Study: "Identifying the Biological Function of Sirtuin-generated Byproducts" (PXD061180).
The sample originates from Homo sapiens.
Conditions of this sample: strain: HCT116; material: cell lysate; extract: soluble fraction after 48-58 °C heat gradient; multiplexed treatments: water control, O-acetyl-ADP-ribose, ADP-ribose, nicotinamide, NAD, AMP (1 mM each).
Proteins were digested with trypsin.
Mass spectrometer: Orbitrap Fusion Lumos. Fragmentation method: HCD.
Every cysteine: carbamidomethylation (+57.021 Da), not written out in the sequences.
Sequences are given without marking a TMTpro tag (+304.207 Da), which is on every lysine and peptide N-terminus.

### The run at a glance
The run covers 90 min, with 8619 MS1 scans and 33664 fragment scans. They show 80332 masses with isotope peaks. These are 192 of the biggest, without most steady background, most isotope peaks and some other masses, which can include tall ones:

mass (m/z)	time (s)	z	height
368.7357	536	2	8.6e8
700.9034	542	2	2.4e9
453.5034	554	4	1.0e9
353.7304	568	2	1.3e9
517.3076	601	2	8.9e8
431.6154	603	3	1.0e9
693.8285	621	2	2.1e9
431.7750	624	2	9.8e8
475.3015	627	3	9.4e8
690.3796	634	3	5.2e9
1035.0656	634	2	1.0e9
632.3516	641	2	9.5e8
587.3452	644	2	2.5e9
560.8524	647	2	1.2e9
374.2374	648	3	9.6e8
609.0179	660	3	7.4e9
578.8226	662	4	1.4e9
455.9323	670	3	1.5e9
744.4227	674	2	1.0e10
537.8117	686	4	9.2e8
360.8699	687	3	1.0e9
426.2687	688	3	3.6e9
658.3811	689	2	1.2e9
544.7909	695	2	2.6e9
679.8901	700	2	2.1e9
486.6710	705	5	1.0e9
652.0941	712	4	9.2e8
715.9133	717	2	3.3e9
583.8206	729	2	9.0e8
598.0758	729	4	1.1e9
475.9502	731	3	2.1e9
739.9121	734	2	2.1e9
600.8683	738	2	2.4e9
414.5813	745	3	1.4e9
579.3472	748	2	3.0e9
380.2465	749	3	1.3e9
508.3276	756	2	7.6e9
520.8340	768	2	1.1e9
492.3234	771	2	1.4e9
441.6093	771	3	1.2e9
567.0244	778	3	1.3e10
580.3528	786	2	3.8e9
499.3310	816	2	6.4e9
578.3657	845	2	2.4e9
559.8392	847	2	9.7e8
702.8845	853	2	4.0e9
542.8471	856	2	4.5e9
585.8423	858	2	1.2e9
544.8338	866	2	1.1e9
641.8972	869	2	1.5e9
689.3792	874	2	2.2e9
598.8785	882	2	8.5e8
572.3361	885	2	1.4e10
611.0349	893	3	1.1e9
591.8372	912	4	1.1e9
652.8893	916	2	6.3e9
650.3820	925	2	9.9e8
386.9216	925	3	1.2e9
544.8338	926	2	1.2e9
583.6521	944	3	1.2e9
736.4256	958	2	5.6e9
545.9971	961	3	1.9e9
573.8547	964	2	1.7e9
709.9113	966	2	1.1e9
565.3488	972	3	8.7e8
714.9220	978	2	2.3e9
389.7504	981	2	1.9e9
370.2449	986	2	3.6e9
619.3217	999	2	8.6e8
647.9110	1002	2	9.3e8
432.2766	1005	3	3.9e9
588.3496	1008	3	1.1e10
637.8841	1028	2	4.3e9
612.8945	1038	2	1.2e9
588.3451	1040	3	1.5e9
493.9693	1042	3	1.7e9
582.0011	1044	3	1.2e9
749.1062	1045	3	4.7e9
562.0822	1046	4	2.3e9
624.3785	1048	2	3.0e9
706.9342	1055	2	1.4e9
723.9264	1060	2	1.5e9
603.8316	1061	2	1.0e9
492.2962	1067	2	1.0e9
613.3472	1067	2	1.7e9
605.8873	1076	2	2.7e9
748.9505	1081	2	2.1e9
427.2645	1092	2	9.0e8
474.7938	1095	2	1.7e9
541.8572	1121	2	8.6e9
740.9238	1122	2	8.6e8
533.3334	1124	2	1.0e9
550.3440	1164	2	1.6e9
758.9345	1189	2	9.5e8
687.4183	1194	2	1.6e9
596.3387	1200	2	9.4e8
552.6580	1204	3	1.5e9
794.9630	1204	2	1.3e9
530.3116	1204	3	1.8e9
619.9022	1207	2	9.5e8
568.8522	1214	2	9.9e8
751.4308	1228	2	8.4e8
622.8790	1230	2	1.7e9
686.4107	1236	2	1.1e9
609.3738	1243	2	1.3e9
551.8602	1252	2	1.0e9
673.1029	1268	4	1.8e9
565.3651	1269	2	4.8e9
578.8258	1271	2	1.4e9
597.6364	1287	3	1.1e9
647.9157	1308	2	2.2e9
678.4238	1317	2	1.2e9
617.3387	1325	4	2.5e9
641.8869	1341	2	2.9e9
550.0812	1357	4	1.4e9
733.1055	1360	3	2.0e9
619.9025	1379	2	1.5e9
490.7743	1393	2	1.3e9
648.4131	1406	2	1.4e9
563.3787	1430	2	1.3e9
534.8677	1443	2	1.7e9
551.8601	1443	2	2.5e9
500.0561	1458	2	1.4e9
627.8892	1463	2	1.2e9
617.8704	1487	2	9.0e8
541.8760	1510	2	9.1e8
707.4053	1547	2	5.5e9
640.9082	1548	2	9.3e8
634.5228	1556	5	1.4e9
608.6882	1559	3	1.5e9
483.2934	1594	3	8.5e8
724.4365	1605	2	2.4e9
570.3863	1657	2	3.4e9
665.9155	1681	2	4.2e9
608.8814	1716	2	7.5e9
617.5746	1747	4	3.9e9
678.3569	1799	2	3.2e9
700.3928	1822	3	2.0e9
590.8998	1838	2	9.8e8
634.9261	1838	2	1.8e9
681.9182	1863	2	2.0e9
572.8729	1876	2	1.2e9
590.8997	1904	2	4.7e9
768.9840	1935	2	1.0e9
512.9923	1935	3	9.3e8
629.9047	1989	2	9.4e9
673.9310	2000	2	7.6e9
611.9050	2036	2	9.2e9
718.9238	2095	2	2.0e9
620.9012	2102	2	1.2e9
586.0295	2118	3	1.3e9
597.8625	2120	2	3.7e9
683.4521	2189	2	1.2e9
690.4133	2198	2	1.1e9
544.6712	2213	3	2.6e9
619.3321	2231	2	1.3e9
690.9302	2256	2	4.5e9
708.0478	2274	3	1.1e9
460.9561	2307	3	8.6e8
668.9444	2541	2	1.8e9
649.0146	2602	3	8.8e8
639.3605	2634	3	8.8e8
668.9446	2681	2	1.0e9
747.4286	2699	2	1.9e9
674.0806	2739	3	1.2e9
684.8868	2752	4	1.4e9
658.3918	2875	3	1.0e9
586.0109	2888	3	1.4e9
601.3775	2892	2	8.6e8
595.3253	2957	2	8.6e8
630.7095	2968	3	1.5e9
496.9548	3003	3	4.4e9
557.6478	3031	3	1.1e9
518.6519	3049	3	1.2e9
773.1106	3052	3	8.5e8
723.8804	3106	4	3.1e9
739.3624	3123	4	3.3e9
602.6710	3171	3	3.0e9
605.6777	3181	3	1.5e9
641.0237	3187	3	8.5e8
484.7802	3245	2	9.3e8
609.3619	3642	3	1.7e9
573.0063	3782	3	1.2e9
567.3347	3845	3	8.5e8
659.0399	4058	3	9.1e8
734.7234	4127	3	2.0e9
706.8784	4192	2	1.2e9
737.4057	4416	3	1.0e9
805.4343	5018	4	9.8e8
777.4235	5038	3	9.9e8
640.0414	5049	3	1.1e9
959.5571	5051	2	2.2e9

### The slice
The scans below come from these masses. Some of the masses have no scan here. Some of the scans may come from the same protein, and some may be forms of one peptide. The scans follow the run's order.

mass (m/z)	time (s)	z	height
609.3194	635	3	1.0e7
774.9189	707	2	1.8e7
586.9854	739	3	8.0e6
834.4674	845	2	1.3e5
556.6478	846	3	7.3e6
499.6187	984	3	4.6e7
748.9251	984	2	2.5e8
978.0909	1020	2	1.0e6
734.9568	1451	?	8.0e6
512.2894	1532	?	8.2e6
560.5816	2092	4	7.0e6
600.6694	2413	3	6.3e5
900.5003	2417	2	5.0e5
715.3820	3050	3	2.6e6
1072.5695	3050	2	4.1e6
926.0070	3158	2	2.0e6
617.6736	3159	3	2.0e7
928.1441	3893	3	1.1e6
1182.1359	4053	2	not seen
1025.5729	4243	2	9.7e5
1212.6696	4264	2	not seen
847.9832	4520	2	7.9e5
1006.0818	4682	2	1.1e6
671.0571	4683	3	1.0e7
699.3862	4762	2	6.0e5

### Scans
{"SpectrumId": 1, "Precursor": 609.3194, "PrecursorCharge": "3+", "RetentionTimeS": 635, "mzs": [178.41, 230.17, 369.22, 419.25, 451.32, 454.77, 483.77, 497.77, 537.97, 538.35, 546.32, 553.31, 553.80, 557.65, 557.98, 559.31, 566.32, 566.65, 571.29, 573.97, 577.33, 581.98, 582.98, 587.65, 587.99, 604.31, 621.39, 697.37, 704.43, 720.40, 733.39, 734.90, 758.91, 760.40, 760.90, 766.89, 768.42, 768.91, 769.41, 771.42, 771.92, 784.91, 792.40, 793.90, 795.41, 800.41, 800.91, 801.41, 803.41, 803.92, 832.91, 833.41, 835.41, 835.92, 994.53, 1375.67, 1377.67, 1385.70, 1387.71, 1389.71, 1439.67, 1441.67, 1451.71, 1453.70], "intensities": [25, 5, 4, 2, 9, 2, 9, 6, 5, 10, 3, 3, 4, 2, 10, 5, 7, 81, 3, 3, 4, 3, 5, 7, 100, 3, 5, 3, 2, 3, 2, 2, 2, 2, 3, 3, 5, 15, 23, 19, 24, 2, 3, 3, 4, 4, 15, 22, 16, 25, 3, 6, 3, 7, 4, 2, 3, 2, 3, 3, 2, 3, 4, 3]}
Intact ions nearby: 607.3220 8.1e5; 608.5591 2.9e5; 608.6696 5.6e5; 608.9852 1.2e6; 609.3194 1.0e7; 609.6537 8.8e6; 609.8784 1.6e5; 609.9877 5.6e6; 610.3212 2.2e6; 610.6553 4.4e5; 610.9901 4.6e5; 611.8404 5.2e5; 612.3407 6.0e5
Fragment matches: 369.22 b3²⁺; 451.32 y1; 497.77 b5²⁺; 538.35 y2; 571.29 b6²⁺; 587.99 precursor-CH4SO³⁺; 621.39 y3-CH4SO; 720.40 b3-NH3; 994.53 b5
Interpretation: RFEQEM(ox)M(ox)SK (fairly high, 90%)

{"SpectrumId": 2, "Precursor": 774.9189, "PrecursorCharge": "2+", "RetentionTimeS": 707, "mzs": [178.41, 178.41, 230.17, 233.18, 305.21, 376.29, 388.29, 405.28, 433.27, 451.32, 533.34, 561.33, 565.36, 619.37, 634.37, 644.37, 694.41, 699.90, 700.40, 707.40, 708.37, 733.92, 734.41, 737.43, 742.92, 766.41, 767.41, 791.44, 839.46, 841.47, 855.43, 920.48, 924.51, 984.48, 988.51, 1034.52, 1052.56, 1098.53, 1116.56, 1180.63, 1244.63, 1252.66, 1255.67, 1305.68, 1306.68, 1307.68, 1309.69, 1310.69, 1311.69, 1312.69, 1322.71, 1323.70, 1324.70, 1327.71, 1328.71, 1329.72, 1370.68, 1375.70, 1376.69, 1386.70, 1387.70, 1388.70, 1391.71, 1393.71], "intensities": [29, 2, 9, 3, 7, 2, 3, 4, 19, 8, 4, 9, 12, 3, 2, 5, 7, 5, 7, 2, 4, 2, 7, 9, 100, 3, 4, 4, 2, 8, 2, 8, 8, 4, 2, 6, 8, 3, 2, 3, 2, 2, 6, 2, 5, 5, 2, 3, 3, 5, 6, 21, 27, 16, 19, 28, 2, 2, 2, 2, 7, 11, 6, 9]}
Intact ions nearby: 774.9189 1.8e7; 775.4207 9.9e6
Fragment matches: 305.21 tag ion; 405.28 a1; 433.27 b1; 451.32 y1; 533.34 a2; 561.33 b2; 565.36 y2; 644.37 b3-CH4SO; 694.41 y3; 708.37 b3; 742.92 precursor-CH4SO²⁺; 766.41 precursor-NH3²⁺; 791.44 b4-CH4SO; 841.47 y4; 855.43 b4; 920.48 b5-CH4SO; 924.51 y5-CH4SO; 984.48 b5; 988.51 y5; 1034.52 b6-CH4SO; 1052.56 y6-CH4SO; 1098.53 b6
Interpretation: QQM(ox)FENK (high, 99%)

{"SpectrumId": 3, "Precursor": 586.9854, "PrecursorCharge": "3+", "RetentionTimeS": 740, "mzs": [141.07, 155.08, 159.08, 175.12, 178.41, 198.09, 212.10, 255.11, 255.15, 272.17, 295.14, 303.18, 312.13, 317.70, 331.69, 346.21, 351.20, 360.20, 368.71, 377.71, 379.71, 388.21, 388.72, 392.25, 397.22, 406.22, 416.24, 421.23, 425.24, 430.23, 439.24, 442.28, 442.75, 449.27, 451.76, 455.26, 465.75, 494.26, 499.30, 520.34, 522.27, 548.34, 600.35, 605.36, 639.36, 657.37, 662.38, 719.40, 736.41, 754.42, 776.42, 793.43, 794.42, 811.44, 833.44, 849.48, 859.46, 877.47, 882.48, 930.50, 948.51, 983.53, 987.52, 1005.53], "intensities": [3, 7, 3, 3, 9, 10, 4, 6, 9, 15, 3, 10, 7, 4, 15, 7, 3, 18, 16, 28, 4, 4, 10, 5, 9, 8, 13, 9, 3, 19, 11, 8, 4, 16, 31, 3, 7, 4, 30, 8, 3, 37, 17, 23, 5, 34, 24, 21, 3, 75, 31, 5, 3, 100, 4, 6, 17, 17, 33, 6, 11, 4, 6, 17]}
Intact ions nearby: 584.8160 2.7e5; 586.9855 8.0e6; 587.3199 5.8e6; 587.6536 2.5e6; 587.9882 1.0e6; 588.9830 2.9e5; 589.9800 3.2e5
Fragment matches: 141.07 internal GT-H2O; 155.08 internal GP; 159.08 internal GT; 175.12 y1; 212.10 internal GPG; 255.15 y2-NH3; 272.17 y2; 368.71 y8-H2O²⁺; 377.71 y8²⁺; 392.25 b1; 397.22 y9-H2O²⁺; 406.22 y9²⁺; 442.28 y4; 449.27 b2; 499.30 y5; 520.34 a3; 548.34 b3; 600.35 y6; 605.36 b4; 639.36 y7-H2O; 657.37 y7; 662.38 b5; 719.40 b6; 736.41 y8-H2O; 754.42 y8; 776.42 b7; 793.43 y9-H2O; 794.42 y9-NH3; 811.44 y9; 849.48 a8; 859.46 b8-H2O; 877.47 b8; 882.48 y10; 930.50 b9-H2O; 948.51 b9; 983.53 y11; 987.52 b10-H2O; 1005.53 b10
Interpretation: SGVGGGGTAGPGTGGLPR (high, 99%)

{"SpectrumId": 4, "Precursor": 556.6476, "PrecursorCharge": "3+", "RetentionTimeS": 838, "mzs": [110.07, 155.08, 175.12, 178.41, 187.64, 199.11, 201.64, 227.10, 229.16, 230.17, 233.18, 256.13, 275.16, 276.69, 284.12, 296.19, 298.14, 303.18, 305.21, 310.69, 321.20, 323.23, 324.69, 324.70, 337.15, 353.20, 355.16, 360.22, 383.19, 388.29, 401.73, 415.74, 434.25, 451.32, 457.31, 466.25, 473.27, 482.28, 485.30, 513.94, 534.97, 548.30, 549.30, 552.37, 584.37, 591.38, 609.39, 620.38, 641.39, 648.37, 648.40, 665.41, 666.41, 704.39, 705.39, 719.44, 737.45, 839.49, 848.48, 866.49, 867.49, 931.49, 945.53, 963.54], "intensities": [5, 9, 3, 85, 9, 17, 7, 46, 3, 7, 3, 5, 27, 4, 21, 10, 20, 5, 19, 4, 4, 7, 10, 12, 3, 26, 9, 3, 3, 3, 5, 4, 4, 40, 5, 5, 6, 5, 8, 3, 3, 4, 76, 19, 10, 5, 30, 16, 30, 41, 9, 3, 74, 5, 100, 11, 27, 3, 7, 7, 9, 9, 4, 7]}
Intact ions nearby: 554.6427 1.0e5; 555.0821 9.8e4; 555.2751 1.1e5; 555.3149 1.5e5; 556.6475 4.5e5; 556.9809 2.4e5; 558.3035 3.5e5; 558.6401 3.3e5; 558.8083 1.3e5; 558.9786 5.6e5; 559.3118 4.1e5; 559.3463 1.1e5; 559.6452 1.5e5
Fragment matches: 155.08 internal GP; 199.11 internal PE-CO; 227.10 internal PE; 276.69 y2²⁺; 284.12 internal GPE; 296.19 y3-H2O²⁺; 298.14 internal PEA; 305.21 tag ion; 324.70 y4-H2O²⁺; 355.16 internal GPEA; 360.22 y5-H2O²⁺; 383.19 internal VGPE; 451.32 y1; 473.27 y7-H2O²⁺; 482.28 y7²⁺; 485.30 b2-CH4SO; 549.30 b2; 552.37 y2; 584.37 b3-CH4SO; 591.38 y3-H2O; 609.39 y3; 620.38 a3; 641.39 b4-CH4SO; 648.37 b3; 648.40 y4-H2O; 666.41 y4; 705.39 b4; 719.44 y5-H2O; 737.45 y5; 848.48 y6-H2O; 866.49 y6; 867.49 b6-CH4SO; 931.49 b6; 945.53 y7-H2O; 963.54 y7
Interpretation: PM(ox)VGPEAGGTK (high, 98%)

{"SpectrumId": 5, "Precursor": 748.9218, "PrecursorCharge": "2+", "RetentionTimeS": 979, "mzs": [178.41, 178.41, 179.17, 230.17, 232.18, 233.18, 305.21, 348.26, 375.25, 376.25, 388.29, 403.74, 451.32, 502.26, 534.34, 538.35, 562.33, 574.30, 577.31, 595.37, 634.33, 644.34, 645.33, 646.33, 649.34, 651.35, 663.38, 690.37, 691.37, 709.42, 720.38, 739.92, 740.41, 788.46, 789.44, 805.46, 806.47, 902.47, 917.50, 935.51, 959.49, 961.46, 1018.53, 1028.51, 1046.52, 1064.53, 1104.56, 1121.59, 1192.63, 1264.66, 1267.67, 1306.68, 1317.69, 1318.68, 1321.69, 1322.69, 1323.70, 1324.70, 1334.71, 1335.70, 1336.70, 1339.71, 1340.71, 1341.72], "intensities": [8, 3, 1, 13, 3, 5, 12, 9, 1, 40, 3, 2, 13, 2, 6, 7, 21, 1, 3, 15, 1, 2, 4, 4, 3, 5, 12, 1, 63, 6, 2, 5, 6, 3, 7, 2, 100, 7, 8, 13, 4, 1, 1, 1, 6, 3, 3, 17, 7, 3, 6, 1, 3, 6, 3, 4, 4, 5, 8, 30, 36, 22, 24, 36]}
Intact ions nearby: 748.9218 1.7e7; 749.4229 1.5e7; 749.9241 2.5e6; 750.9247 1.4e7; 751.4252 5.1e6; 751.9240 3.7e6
Fragment matches: 305.21 tag ion; 348.26 a1; 376.25 b1; 403.74 y5²⁺; 451.32 y1; 534.34 a2; 538.35 y2; 562.33 b2; 595.37 y3; 663.38 a3; 691.37 b3; 709.42 y4; 739.92 precursor-H2O²⁺; 740.41 precursor-NH3²⁺; 788.46 y5-H2O; 789.44 y5-NH3; 806.47 y5; 902.47 b5; 917.50 y6-H2O; 935.51 y6; 959.49 b6; 1018.53 a7; 1028.51 b7-H2O; 1046.52 b7; 1104.56 y7-NH3; 1121.59 y7
Interpretation: AWEPNGSK (high, 99%)

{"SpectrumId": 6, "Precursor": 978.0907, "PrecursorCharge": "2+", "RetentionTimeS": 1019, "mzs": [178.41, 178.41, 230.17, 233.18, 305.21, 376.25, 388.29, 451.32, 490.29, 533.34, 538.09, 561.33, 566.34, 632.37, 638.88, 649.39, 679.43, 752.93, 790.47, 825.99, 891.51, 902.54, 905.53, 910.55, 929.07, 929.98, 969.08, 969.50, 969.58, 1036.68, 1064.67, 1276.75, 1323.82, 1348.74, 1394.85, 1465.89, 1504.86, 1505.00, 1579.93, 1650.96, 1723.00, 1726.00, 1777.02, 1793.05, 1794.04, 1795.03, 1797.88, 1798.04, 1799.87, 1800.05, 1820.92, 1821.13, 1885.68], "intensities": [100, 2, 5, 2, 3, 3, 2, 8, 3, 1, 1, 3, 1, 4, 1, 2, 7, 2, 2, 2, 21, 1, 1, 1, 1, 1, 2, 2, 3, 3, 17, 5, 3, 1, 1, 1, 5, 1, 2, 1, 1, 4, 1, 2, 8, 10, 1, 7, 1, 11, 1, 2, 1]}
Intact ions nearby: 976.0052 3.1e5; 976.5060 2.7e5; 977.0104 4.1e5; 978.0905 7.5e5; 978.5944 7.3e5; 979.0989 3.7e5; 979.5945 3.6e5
Fragment matches: 305.21 tag ion; 376.25 b1; 451.32 y1; 490.29 b2; 533.34 a3; 561.33 b3; 566.34 y2; 632.37 b4; 638.88 b7²⁺; 679.43 y3; 752.93 b9²⁺; 790.47 y9²⁺; 891.51 y5; 969.08 precursor-H2O²⁺; 969.58 precursor-NH3²⁺; 1036.68 a5; 1064.67 b5; 1276.75 b7; 1323.82 y6; 1394.85 y7; 1465.89 y8; 1504.86 b9; 1579.93 y9
Interpretation: ANAAKPDLDK (high, 99%)

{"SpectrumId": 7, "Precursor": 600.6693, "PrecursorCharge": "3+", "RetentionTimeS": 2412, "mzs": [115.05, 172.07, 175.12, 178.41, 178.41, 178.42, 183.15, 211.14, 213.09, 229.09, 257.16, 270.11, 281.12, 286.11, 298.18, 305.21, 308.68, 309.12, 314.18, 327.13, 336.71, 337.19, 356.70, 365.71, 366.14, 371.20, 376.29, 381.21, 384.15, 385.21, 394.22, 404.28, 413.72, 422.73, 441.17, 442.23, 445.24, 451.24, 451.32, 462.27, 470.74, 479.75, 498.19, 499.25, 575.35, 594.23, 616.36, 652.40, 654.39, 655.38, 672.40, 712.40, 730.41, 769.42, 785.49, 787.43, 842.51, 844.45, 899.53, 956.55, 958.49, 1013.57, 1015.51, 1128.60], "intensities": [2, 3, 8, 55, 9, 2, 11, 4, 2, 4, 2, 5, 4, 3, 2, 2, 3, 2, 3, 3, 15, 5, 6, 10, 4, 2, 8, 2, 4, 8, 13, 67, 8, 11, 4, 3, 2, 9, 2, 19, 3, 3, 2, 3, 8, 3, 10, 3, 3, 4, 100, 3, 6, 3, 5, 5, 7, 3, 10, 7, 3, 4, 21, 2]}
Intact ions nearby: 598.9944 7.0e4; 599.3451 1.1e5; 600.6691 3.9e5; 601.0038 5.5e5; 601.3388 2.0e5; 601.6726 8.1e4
Fragment matches: 115.05 internal GG; 172.07 internal GGG; 175.12 y1; 183.15 internal LP-CO; 211.14 internal LP; 213.09 internal PN(deam); 229.09 internal GGGG; 257.16 y2-NH3; 270.11 internal PN(deam)G; 298.18 internal PIS; 305.21 tag ion; 327.13 internal PN(deam)GG; 336.71 y6²⁺; 376.29 a1; 384.15 internal PN(deam)GGG; 404.28 b1; 441.17 internal PN(deam)GGGG; 445.24 y4-NH3; 462.27 y4; 575.35 y5; 616.36 b3; 654.39 y6-H2O; 655.38 b4-H2O; 672.40 y6; 712.40 b5-H2O; 730.41 b5; 769.42 b6-H2O; 785.49 y7; 787.43 b6; 842.51 y8; 844.45 b7; 899.53 y9; 956.55 y10; 958.49 b9; 1013.57 y11; 1015.51 b10; 1128.60 b11
Interpretation: VPN(deam)GGGGGGGLPISTVR (fairly high, 95%)

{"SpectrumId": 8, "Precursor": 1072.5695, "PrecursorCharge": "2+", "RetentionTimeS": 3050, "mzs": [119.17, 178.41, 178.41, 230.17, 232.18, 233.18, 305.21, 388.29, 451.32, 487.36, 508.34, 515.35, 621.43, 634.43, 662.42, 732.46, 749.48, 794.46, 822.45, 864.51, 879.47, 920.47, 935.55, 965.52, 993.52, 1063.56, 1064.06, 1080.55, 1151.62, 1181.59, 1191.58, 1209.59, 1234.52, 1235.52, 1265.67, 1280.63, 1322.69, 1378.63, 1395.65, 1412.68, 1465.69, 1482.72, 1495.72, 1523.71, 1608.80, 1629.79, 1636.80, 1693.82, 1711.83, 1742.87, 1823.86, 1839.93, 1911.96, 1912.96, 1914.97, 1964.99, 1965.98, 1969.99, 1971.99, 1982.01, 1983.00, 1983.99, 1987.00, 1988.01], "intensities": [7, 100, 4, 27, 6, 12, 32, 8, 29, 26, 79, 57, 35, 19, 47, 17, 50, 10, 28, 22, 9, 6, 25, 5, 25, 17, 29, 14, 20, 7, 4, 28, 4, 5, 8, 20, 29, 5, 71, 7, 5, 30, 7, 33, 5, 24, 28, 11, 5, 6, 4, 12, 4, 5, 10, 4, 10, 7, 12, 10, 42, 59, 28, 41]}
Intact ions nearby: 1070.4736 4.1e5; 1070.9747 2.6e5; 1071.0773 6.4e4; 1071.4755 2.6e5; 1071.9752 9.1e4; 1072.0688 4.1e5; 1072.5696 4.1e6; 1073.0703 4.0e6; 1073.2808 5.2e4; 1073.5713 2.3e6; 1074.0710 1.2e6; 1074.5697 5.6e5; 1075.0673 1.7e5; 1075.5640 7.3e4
Fragment matches: 305.21 tag ion; 451.32 y1; 487.36 a2; 508.34 y2; 515.35 b2; 621.43 y3; 634.43 a3; 662.42 b3; 732.46 y4-NH3; 749.48 y4; 794.46 a4; 822.45 b4; 864.51 y5; 879.47 b5; 935.55 y6; 965.52 a6; 993.52 b6; 1063.56 precursor-H2O²⁺; 1064.06 precursor-NH3²⁺; 1080.55 b7; 1151.62 y8; 1181.59 a8; 1191.58 b8-H2O; 1209.59 b8; 1265.67 y9; 1280.63 b9; 1322.69 y10; 1378.63 b10-NH3; 1395.65 b10; 1465.69 y11-NH3; 1482.72 y11; 1495.72 a11; 1523.71 b11; 1608.80 a12; 1629.79 y12; 1636.80 b12; 1693.82 b13; 1742.87 y13
Interpretation: PLFCGNSEADQLGK (high, 99%)

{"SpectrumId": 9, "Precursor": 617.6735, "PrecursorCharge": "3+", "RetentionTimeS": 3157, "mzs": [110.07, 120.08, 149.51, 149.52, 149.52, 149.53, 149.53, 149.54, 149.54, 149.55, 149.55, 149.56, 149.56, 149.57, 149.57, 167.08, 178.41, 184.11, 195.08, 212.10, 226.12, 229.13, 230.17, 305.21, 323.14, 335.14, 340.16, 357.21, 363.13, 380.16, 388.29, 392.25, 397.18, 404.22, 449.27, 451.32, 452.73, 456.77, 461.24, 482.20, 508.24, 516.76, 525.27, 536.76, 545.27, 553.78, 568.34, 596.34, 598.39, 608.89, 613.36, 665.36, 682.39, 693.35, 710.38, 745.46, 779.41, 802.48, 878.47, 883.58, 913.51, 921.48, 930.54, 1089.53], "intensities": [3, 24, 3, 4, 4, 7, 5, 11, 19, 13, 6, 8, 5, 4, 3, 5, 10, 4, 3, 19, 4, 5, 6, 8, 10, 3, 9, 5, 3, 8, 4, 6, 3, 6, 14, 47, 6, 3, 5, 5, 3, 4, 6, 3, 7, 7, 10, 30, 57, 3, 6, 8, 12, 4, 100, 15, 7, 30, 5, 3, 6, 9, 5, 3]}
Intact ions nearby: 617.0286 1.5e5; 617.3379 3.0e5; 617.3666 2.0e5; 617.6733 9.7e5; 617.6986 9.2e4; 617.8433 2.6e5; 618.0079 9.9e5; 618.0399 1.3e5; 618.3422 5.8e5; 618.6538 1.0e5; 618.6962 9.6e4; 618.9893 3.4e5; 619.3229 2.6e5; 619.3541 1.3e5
Fragment matches: 120.08 F immonium; 184.11 internal NP-CO; 212.10 internal NP; 305.21 tag ion; 340.16 internal PNQ; 392.25 b1; 397.18 internal PNQG; 449.27 b2; 451.32 y1; 568.34 a3; 596.34 b3; 598.39 y2; 682.39 a4; 693.35 b4-NH3; 710.38 b4; 745.46 y3; 802.48 y4; 913.51 y5-NH3; 921.48 b6; 930.54 y5; 1089.53 b8-NH3
Interpretation: SGFNPNQGFFK (high, 99%)

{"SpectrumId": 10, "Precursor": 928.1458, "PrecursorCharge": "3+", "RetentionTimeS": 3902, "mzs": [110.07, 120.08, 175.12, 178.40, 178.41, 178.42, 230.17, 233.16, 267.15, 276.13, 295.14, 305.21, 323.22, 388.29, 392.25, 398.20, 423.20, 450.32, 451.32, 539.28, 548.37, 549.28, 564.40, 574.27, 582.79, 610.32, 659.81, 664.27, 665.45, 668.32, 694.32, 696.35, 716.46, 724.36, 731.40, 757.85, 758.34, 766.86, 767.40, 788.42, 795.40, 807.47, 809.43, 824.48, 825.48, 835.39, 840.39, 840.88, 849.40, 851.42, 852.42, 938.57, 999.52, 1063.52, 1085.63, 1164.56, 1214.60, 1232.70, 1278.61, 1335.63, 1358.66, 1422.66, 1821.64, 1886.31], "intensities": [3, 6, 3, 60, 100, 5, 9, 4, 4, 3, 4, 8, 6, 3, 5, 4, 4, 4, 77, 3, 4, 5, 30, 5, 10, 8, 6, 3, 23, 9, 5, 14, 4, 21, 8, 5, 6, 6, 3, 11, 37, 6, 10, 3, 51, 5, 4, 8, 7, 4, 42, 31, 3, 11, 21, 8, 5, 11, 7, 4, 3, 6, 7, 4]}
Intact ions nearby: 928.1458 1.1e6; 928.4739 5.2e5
Fragment matches: 120.08 F immonium; 267.15 internal FF-CO; 276.13 internal QF; 295.14 internal FF; 305.21 tag ion; 392.25 b1; 423.20 internal QFF; 451.32 y1; 539.28 b2; 564.40 y2; 610.32 b3; 665.45 y3; 724.36 b4; 731.40 b5-CH4SO; 767.40 a5; 788.42 b6-CH4SO; 795.40 b5; 807.47 y4-H2O; 825.48 y4; 835.39 b6-NH3; 852.42 b6; 938.57 y5; 999.52 b8-CH4SO; 1063.52 b8; 1085.63 y6; 1164.56 b9; 1214.60 b10-CH4SO; 1232.70 y7; 1278.61 b10; 1335.63 b11; 1358.66 b12-CH4SO; 1422.66 b12
Interpretation: SM(ox)ANAGPNTNGSQFFICTIK (high, 99%)

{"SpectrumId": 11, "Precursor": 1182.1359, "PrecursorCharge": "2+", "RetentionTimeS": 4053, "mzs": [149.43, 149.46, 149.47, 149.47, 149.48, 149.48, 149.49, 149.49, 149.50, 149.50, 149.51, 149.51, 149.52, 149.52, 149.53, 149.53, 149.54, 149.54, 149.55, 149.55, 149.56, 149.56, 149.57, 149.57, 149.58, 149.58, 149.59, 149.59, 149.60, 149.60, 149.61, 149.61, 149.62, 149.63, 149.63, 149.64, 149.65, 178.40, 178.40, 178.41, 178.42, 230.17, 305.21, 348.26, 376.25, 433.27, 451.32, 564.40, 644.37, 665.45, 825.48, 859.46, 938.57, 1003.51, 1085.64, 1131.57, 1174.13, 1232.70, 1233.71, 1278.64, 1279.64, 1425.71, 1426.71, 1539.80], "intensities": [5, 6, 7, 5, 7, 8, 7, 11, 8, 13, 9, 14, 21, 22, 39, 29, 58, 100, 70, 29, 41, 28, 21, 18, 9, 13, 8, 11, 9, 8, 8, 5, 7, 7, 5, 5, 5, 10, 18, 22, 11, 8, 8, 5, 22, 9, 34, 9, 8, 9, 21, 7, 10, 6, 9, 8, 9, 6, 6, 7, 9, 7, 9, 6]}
Relative to scan 10, this peptide measures about 419.16 Da lighter. The peaks in common include scan 10's y1, y2, y3, y4, y5, y6 and y7. Moved by the same mass: that scan's b6 to 433.27 (b2 here), b8 to 644.37 (b4 here), b10 to 859.46 (b6 here), b12 to 1003.51 (b8 here).
Fragment matches: 305.21 tag ion; 348.26 a1; 376.25 b1; 433.27 b2; 451.32 y1; 564.40 y2; 644.37 b4; 665.45 y3; 825.48 y4; 859.46 b6; 938.57 y5; 1003.51 b8; 1085.64 y6; 1131.57 b9; 1232.70 y7; 1233.71 y7+i; 1278.64 b10; 1279.64 b10+i; 1425.71 b11; 1426.71 b11+i
Interpretation: AGPNTNGSQFFICTIK (high, 99%)

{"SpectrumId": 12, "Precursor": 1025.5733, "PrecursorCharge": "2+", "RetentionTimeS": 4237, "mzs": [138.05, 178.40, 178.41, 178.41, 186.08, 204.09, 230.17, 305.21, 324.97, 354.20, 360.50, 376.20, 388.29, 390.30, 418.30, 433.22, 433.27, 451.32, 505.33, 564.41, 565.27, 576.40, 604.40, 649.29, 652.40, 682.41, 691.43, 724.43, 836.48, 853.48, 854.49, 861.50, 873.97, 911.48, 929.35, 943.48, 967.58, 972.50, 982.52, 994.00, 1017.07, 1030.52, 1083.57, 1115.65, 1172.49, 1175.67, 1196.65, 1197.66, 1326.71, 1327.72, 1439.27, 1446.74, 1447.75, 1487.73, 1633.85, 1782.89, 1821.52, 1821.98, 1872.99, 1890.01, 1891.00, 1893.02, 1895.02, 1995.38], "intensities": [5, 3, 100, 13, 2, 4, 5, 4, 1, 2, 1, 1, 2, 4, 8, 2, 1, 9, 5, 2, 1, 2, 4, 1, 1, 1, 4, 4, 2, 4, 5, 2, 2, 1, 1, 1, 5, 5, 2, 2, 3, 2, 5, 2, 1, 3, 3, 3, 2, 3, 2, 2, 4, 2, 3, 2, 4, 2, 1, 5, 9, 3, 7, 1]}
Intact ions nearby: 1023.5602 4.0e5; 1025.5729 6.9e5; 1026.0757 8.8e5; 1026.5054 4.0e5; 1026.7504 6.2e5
Fragment matches: 305.21 tag ion; 390.30 a1; 418.30 b1; 451.32 y1; 505.33 b2; 564.41 y2; 576.40 a3; 604.40 b3; 691.43 b4; 724.43 y3; 836.48 b5-H2O; 853.48 y4; 854.49 b5; 967.58 b6; 982.52 y5; 1017.07 precursor-NH3²⁺; 1083.57 y6; 1196.65 y7; 1197.66 y7+i; 1326.71 b9; 1327.72 b9+i; 1446.74 y9
Interpretation: LSVSYITEECLK (high, 99%)

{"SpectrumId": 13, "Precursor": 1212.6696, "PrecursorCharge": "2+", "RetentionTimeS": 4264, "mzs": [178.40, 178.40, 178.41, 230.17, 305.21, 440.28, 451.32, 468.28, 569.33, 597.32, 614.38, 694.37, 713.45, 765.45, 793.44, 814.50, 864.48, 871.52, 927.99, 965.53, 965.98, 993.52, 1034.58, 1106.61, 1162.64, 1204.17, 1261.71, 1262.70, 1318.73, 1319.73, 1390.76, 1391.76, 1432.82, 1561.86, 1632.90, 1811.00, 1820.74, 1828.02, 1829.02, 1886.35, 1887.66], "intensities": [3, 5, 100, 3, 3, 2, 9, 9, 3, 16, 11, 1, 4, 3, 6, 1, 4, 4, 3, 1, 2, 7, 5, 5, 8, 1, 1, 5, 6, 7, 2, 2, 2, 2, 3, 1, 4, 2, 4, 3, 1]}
Fragment matches: 305.21 tag ion; 440.28 a1; 451.32 y1; 468.28 b1; 569.33 a2; 597.32 b2; 614.38 y2; 694.37 b3; 713.45 y3; 765.45 a4; 793.44 b4; 814.50 y4; 864.48 b5; 871.52 y5; 965.53 a6; 993.52 b6; 1034.58 y6; 1106.61 b7; 1162.64 y8; 1204.17 precursor-NH3²⁺; 1261.71 y9; 1262.70 b9; 1318.73 y10; 1319.73 y10+i; 1390.76 b11; 1391.76 b11+i; 1811.00 y15-NH3; 1828.02 y15; 1829.02 y15+i
Interpretation: YEPVAEIGVGAYGTVYK (high, 99%)

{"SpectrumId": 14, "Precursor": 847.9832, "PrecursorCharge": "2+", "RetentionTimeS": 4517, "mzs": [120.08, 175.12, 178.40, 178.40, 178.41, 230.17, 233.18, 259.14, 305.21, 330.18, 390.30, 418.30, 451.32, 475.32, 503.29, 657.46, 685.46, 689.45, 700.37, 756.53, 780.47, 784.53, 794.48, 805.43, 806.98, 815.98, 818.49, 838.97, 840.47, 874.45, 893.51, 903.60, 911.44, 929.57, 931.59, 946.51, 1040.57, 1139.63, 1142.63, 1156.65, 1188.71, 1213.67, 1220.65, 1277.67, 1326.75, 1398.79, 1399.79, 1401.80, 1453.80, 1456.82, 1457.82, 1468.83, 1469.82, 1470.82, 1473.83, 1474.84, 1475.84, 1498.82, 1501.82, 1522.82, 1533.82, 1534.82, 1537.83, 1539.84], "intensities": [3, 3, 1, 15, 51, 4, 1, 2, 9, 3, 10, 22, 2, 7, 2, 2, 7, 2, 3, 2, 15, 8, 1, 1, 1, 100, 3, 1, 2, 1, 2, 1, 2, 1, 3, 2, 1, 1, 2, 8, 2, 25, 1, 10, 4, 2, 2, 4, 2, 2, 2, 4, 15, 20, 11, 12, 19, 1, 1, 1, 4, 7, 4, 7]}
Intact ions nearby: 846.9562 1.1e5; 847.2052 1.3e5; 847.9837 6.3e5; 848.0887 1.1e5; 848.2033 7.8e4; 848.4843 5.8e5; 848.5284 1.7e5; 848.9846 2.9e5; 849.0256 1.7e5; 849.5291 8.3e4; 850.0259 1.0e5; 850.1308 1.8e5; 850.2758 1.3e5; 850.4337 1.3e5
Fragment matches: none made
Interpretation: unknown

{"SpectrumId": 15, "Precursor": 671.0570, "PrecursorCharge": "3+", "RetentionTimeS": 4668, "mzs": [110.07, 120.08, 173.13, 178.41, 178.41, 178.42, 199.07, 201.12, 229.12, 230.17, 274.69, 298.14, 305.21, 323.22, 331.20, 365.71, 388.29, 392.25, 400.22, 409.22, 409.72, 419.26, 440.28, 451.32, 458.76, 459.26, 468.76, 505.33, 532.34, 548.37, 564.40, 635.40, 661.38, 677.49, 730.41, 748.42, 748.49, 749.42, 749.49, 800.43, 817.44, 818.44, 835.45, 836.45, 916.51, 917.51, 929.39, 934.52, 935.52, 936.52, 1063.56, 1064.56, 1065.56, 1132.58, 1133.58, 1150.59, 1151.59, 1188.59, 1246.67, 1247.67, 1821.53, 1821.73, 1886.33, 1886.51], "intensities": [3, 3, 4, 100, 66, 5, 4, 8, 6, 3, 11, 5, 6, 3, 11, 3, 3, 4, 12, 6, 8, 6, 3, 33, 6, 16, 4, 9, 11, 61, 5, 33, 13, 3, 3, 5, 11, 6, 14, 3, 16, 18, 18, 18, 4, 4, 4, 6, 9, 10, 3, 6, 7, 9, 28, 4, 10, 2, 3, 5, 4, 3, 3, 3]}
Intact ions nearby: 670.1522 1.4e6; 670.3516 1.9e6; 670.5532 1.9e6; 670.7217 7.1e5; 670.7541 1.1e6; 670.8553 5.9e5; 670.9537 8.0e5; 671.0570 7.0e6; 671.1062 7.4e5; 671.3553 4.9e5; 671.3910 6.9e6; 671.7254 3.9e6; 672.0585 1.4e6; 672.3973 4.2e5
Fragment matches: 274.69 y2²⁺; 305.21 tag ion; 419.26 b1; 451.32 y1; 532.34 b2; 548.37 y2; 635.40 y3; 661.38 b3; 730.41 b4-H2O; 748.42 b4; 748.49 y4; 817.44 b5-H2O; 835.45 b5; 836.45 b5+i; 916.51 b6-H2O; 917.51 b6-H2O+i; 934.52 b6; 1063.56 b7; 1132.58 b8-H2O; 1150.59 b8
Interpretation: NLESSVESIISPK (high, 99%)

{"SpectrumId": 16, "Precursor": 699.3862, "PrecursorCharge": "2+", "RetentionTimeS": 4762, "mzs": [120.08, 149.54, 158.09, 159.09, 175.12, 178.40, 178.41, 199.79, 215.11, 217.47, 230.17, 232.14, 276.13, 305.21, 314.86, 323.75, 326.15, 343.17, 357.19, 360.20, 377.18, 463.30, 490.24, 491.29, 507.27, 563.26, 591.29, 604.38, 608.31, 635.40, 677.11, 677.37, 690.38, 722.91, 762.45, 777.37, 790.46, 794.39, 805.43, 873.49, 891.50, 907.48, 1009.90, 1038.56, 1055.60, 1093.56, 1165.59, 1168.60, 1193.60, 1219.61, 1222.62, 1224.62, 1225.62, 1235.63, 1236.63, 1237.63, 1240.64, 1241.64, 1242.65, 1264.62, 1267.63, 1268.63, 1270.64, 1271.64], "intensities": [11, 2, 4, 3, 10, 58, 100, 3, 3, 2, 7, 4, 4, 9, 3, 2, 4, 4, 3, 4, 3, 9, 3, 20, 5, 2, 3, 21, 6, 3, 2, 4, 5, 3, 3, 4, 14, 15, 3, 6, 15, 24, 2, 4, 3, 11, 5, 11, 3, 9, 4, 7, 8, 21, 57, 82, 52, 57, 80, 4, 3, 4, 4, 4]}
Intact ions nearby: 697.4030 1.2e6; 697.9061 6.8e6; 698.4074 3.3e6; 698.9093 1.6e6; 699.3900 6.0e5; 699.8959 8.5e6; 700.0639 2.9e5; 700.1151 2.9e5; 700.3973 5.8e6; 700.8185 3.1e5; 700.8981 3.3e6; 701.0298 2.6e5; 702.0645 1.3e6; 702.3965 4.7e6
Fragment matches: 120.08 F immonium; 158.09 y1-NH3; 159.09 W immonium; 175.12 y1; 215.11 y2-NH3; 232.14 y2; 305.21 tag ion; 343.17 y3-NH3; 360.20 y3; 377.18 internal TFQ; 463.30 a1; 490.24 y4-NH3; 491.29 b1; 507.27 y4; 563.26 internal WTFQ; 591.29 y5-NH3; 604.38 b2; 608.31 y5; 690.38 precursor-H2O²⁺; 777.37 y6-NH3; 790.46 b3; 794.39 y6; 873.49 b4-H2O; 891.50 b4; 907.48 y7; 1038.56 b5
Interpretation: WLWTFQGR (high, 99%)

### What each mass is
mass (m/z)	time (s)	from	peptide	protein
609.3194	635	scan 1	RFEQEM(ox)M(ox)SK	SLK
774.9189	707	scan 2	QQM(ox)FENK	SLK
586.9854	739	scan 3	SGVGGGGTAGPGTGGLPR	TOMM70
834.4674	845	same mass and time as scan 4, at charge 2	PM(ox)VGPEAGGTK	SLK
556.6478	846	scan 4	PM(ox)VGPEAGGTK	SLK
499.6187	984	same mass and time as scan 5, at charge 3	AWEPNGSK	EIF3B
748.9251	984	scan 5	AWEPNGSK	EIF3B
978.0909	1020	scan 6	ANAAKPDLDK	TOMM70
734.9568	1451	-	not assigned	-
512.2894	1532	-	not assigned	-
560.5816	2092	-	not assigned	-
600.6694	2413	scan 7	VPN(deam)GGGGGGGLPISTVR	CDK4
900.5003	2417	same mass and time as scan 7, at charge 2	VPN(deam)GGGGGGGLPISTVR	CDK4
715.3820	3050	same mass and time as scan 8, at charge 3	PLFCGNSEADQLGK	CDK4
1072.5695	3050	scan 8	PLFCGNSEADQLGK	CDK4
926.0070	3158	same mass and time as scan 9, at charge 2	SGFNPNQGFFK	UBE3C
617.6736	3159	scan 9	SGFNPNQGFFK	UBE3C
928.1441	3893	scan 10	SM(ox)ANAGPNTNGSQFFICTIK	PPIF
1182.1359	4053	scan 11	AGPNTNGSQFFICTIK	PPIF
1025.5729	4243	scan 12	LSVSYITEECLK	UBE3C
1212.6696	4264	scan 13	YEPVAEIGVGAYGTVYK	CDK4
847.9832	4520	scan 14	not assigned	-
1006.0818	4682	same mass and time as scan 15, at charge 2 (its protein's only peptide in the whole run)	NLESSVESIISPK	RAD21 (rests on one peptide)
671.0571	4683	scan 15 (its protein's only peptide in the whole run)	NLESSVESIISPK	RAD21 (rests on one peptide)
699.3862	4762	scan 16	WLWTFQGR	EIF3B

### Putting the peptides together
- Scans 1, 2 and 4: 3 peptides of STE20-like serine/threonine-protein kinase (SLK, Q9H2G2). These scans cover residues 478-484, 588-598 and 862-870 of its 1235 residues.
- Scans 3 and 6: 2 peptides of Mitochondrial import receptor subunit TOM70 (TOMM70, O94826). These scans cover residues 21-38 and 345-354 of its 608 residues.
- Scans 5 and 16: 2 peptides of Eukaryotic translation initiation factor 3 subunit B (EIF3B, P55884). These scans cover residues 569-576 and 682-689 of its 814 residues.
- Scans 7, 8 and 13: 3 peptides of Cyclin-dependent kinase 4 (CDK4, P11802). These scans cover residues 6-22, 39-55 and 212-225 of its 303 residues.
- Scans 9 and 12: 2 peptides of Ubiquitin-protein ligase E3C (UBE3C, Q15386). These scans cover residues 386-397 and 783-793 of its 1083 residues.
- Scans 10 and 11: 2 peptides of Peptidyl-prolyl cis-trans isomerase F, mitochondrial (PPIF, P30405). These scans cover residues 141-160 of its 207 residues.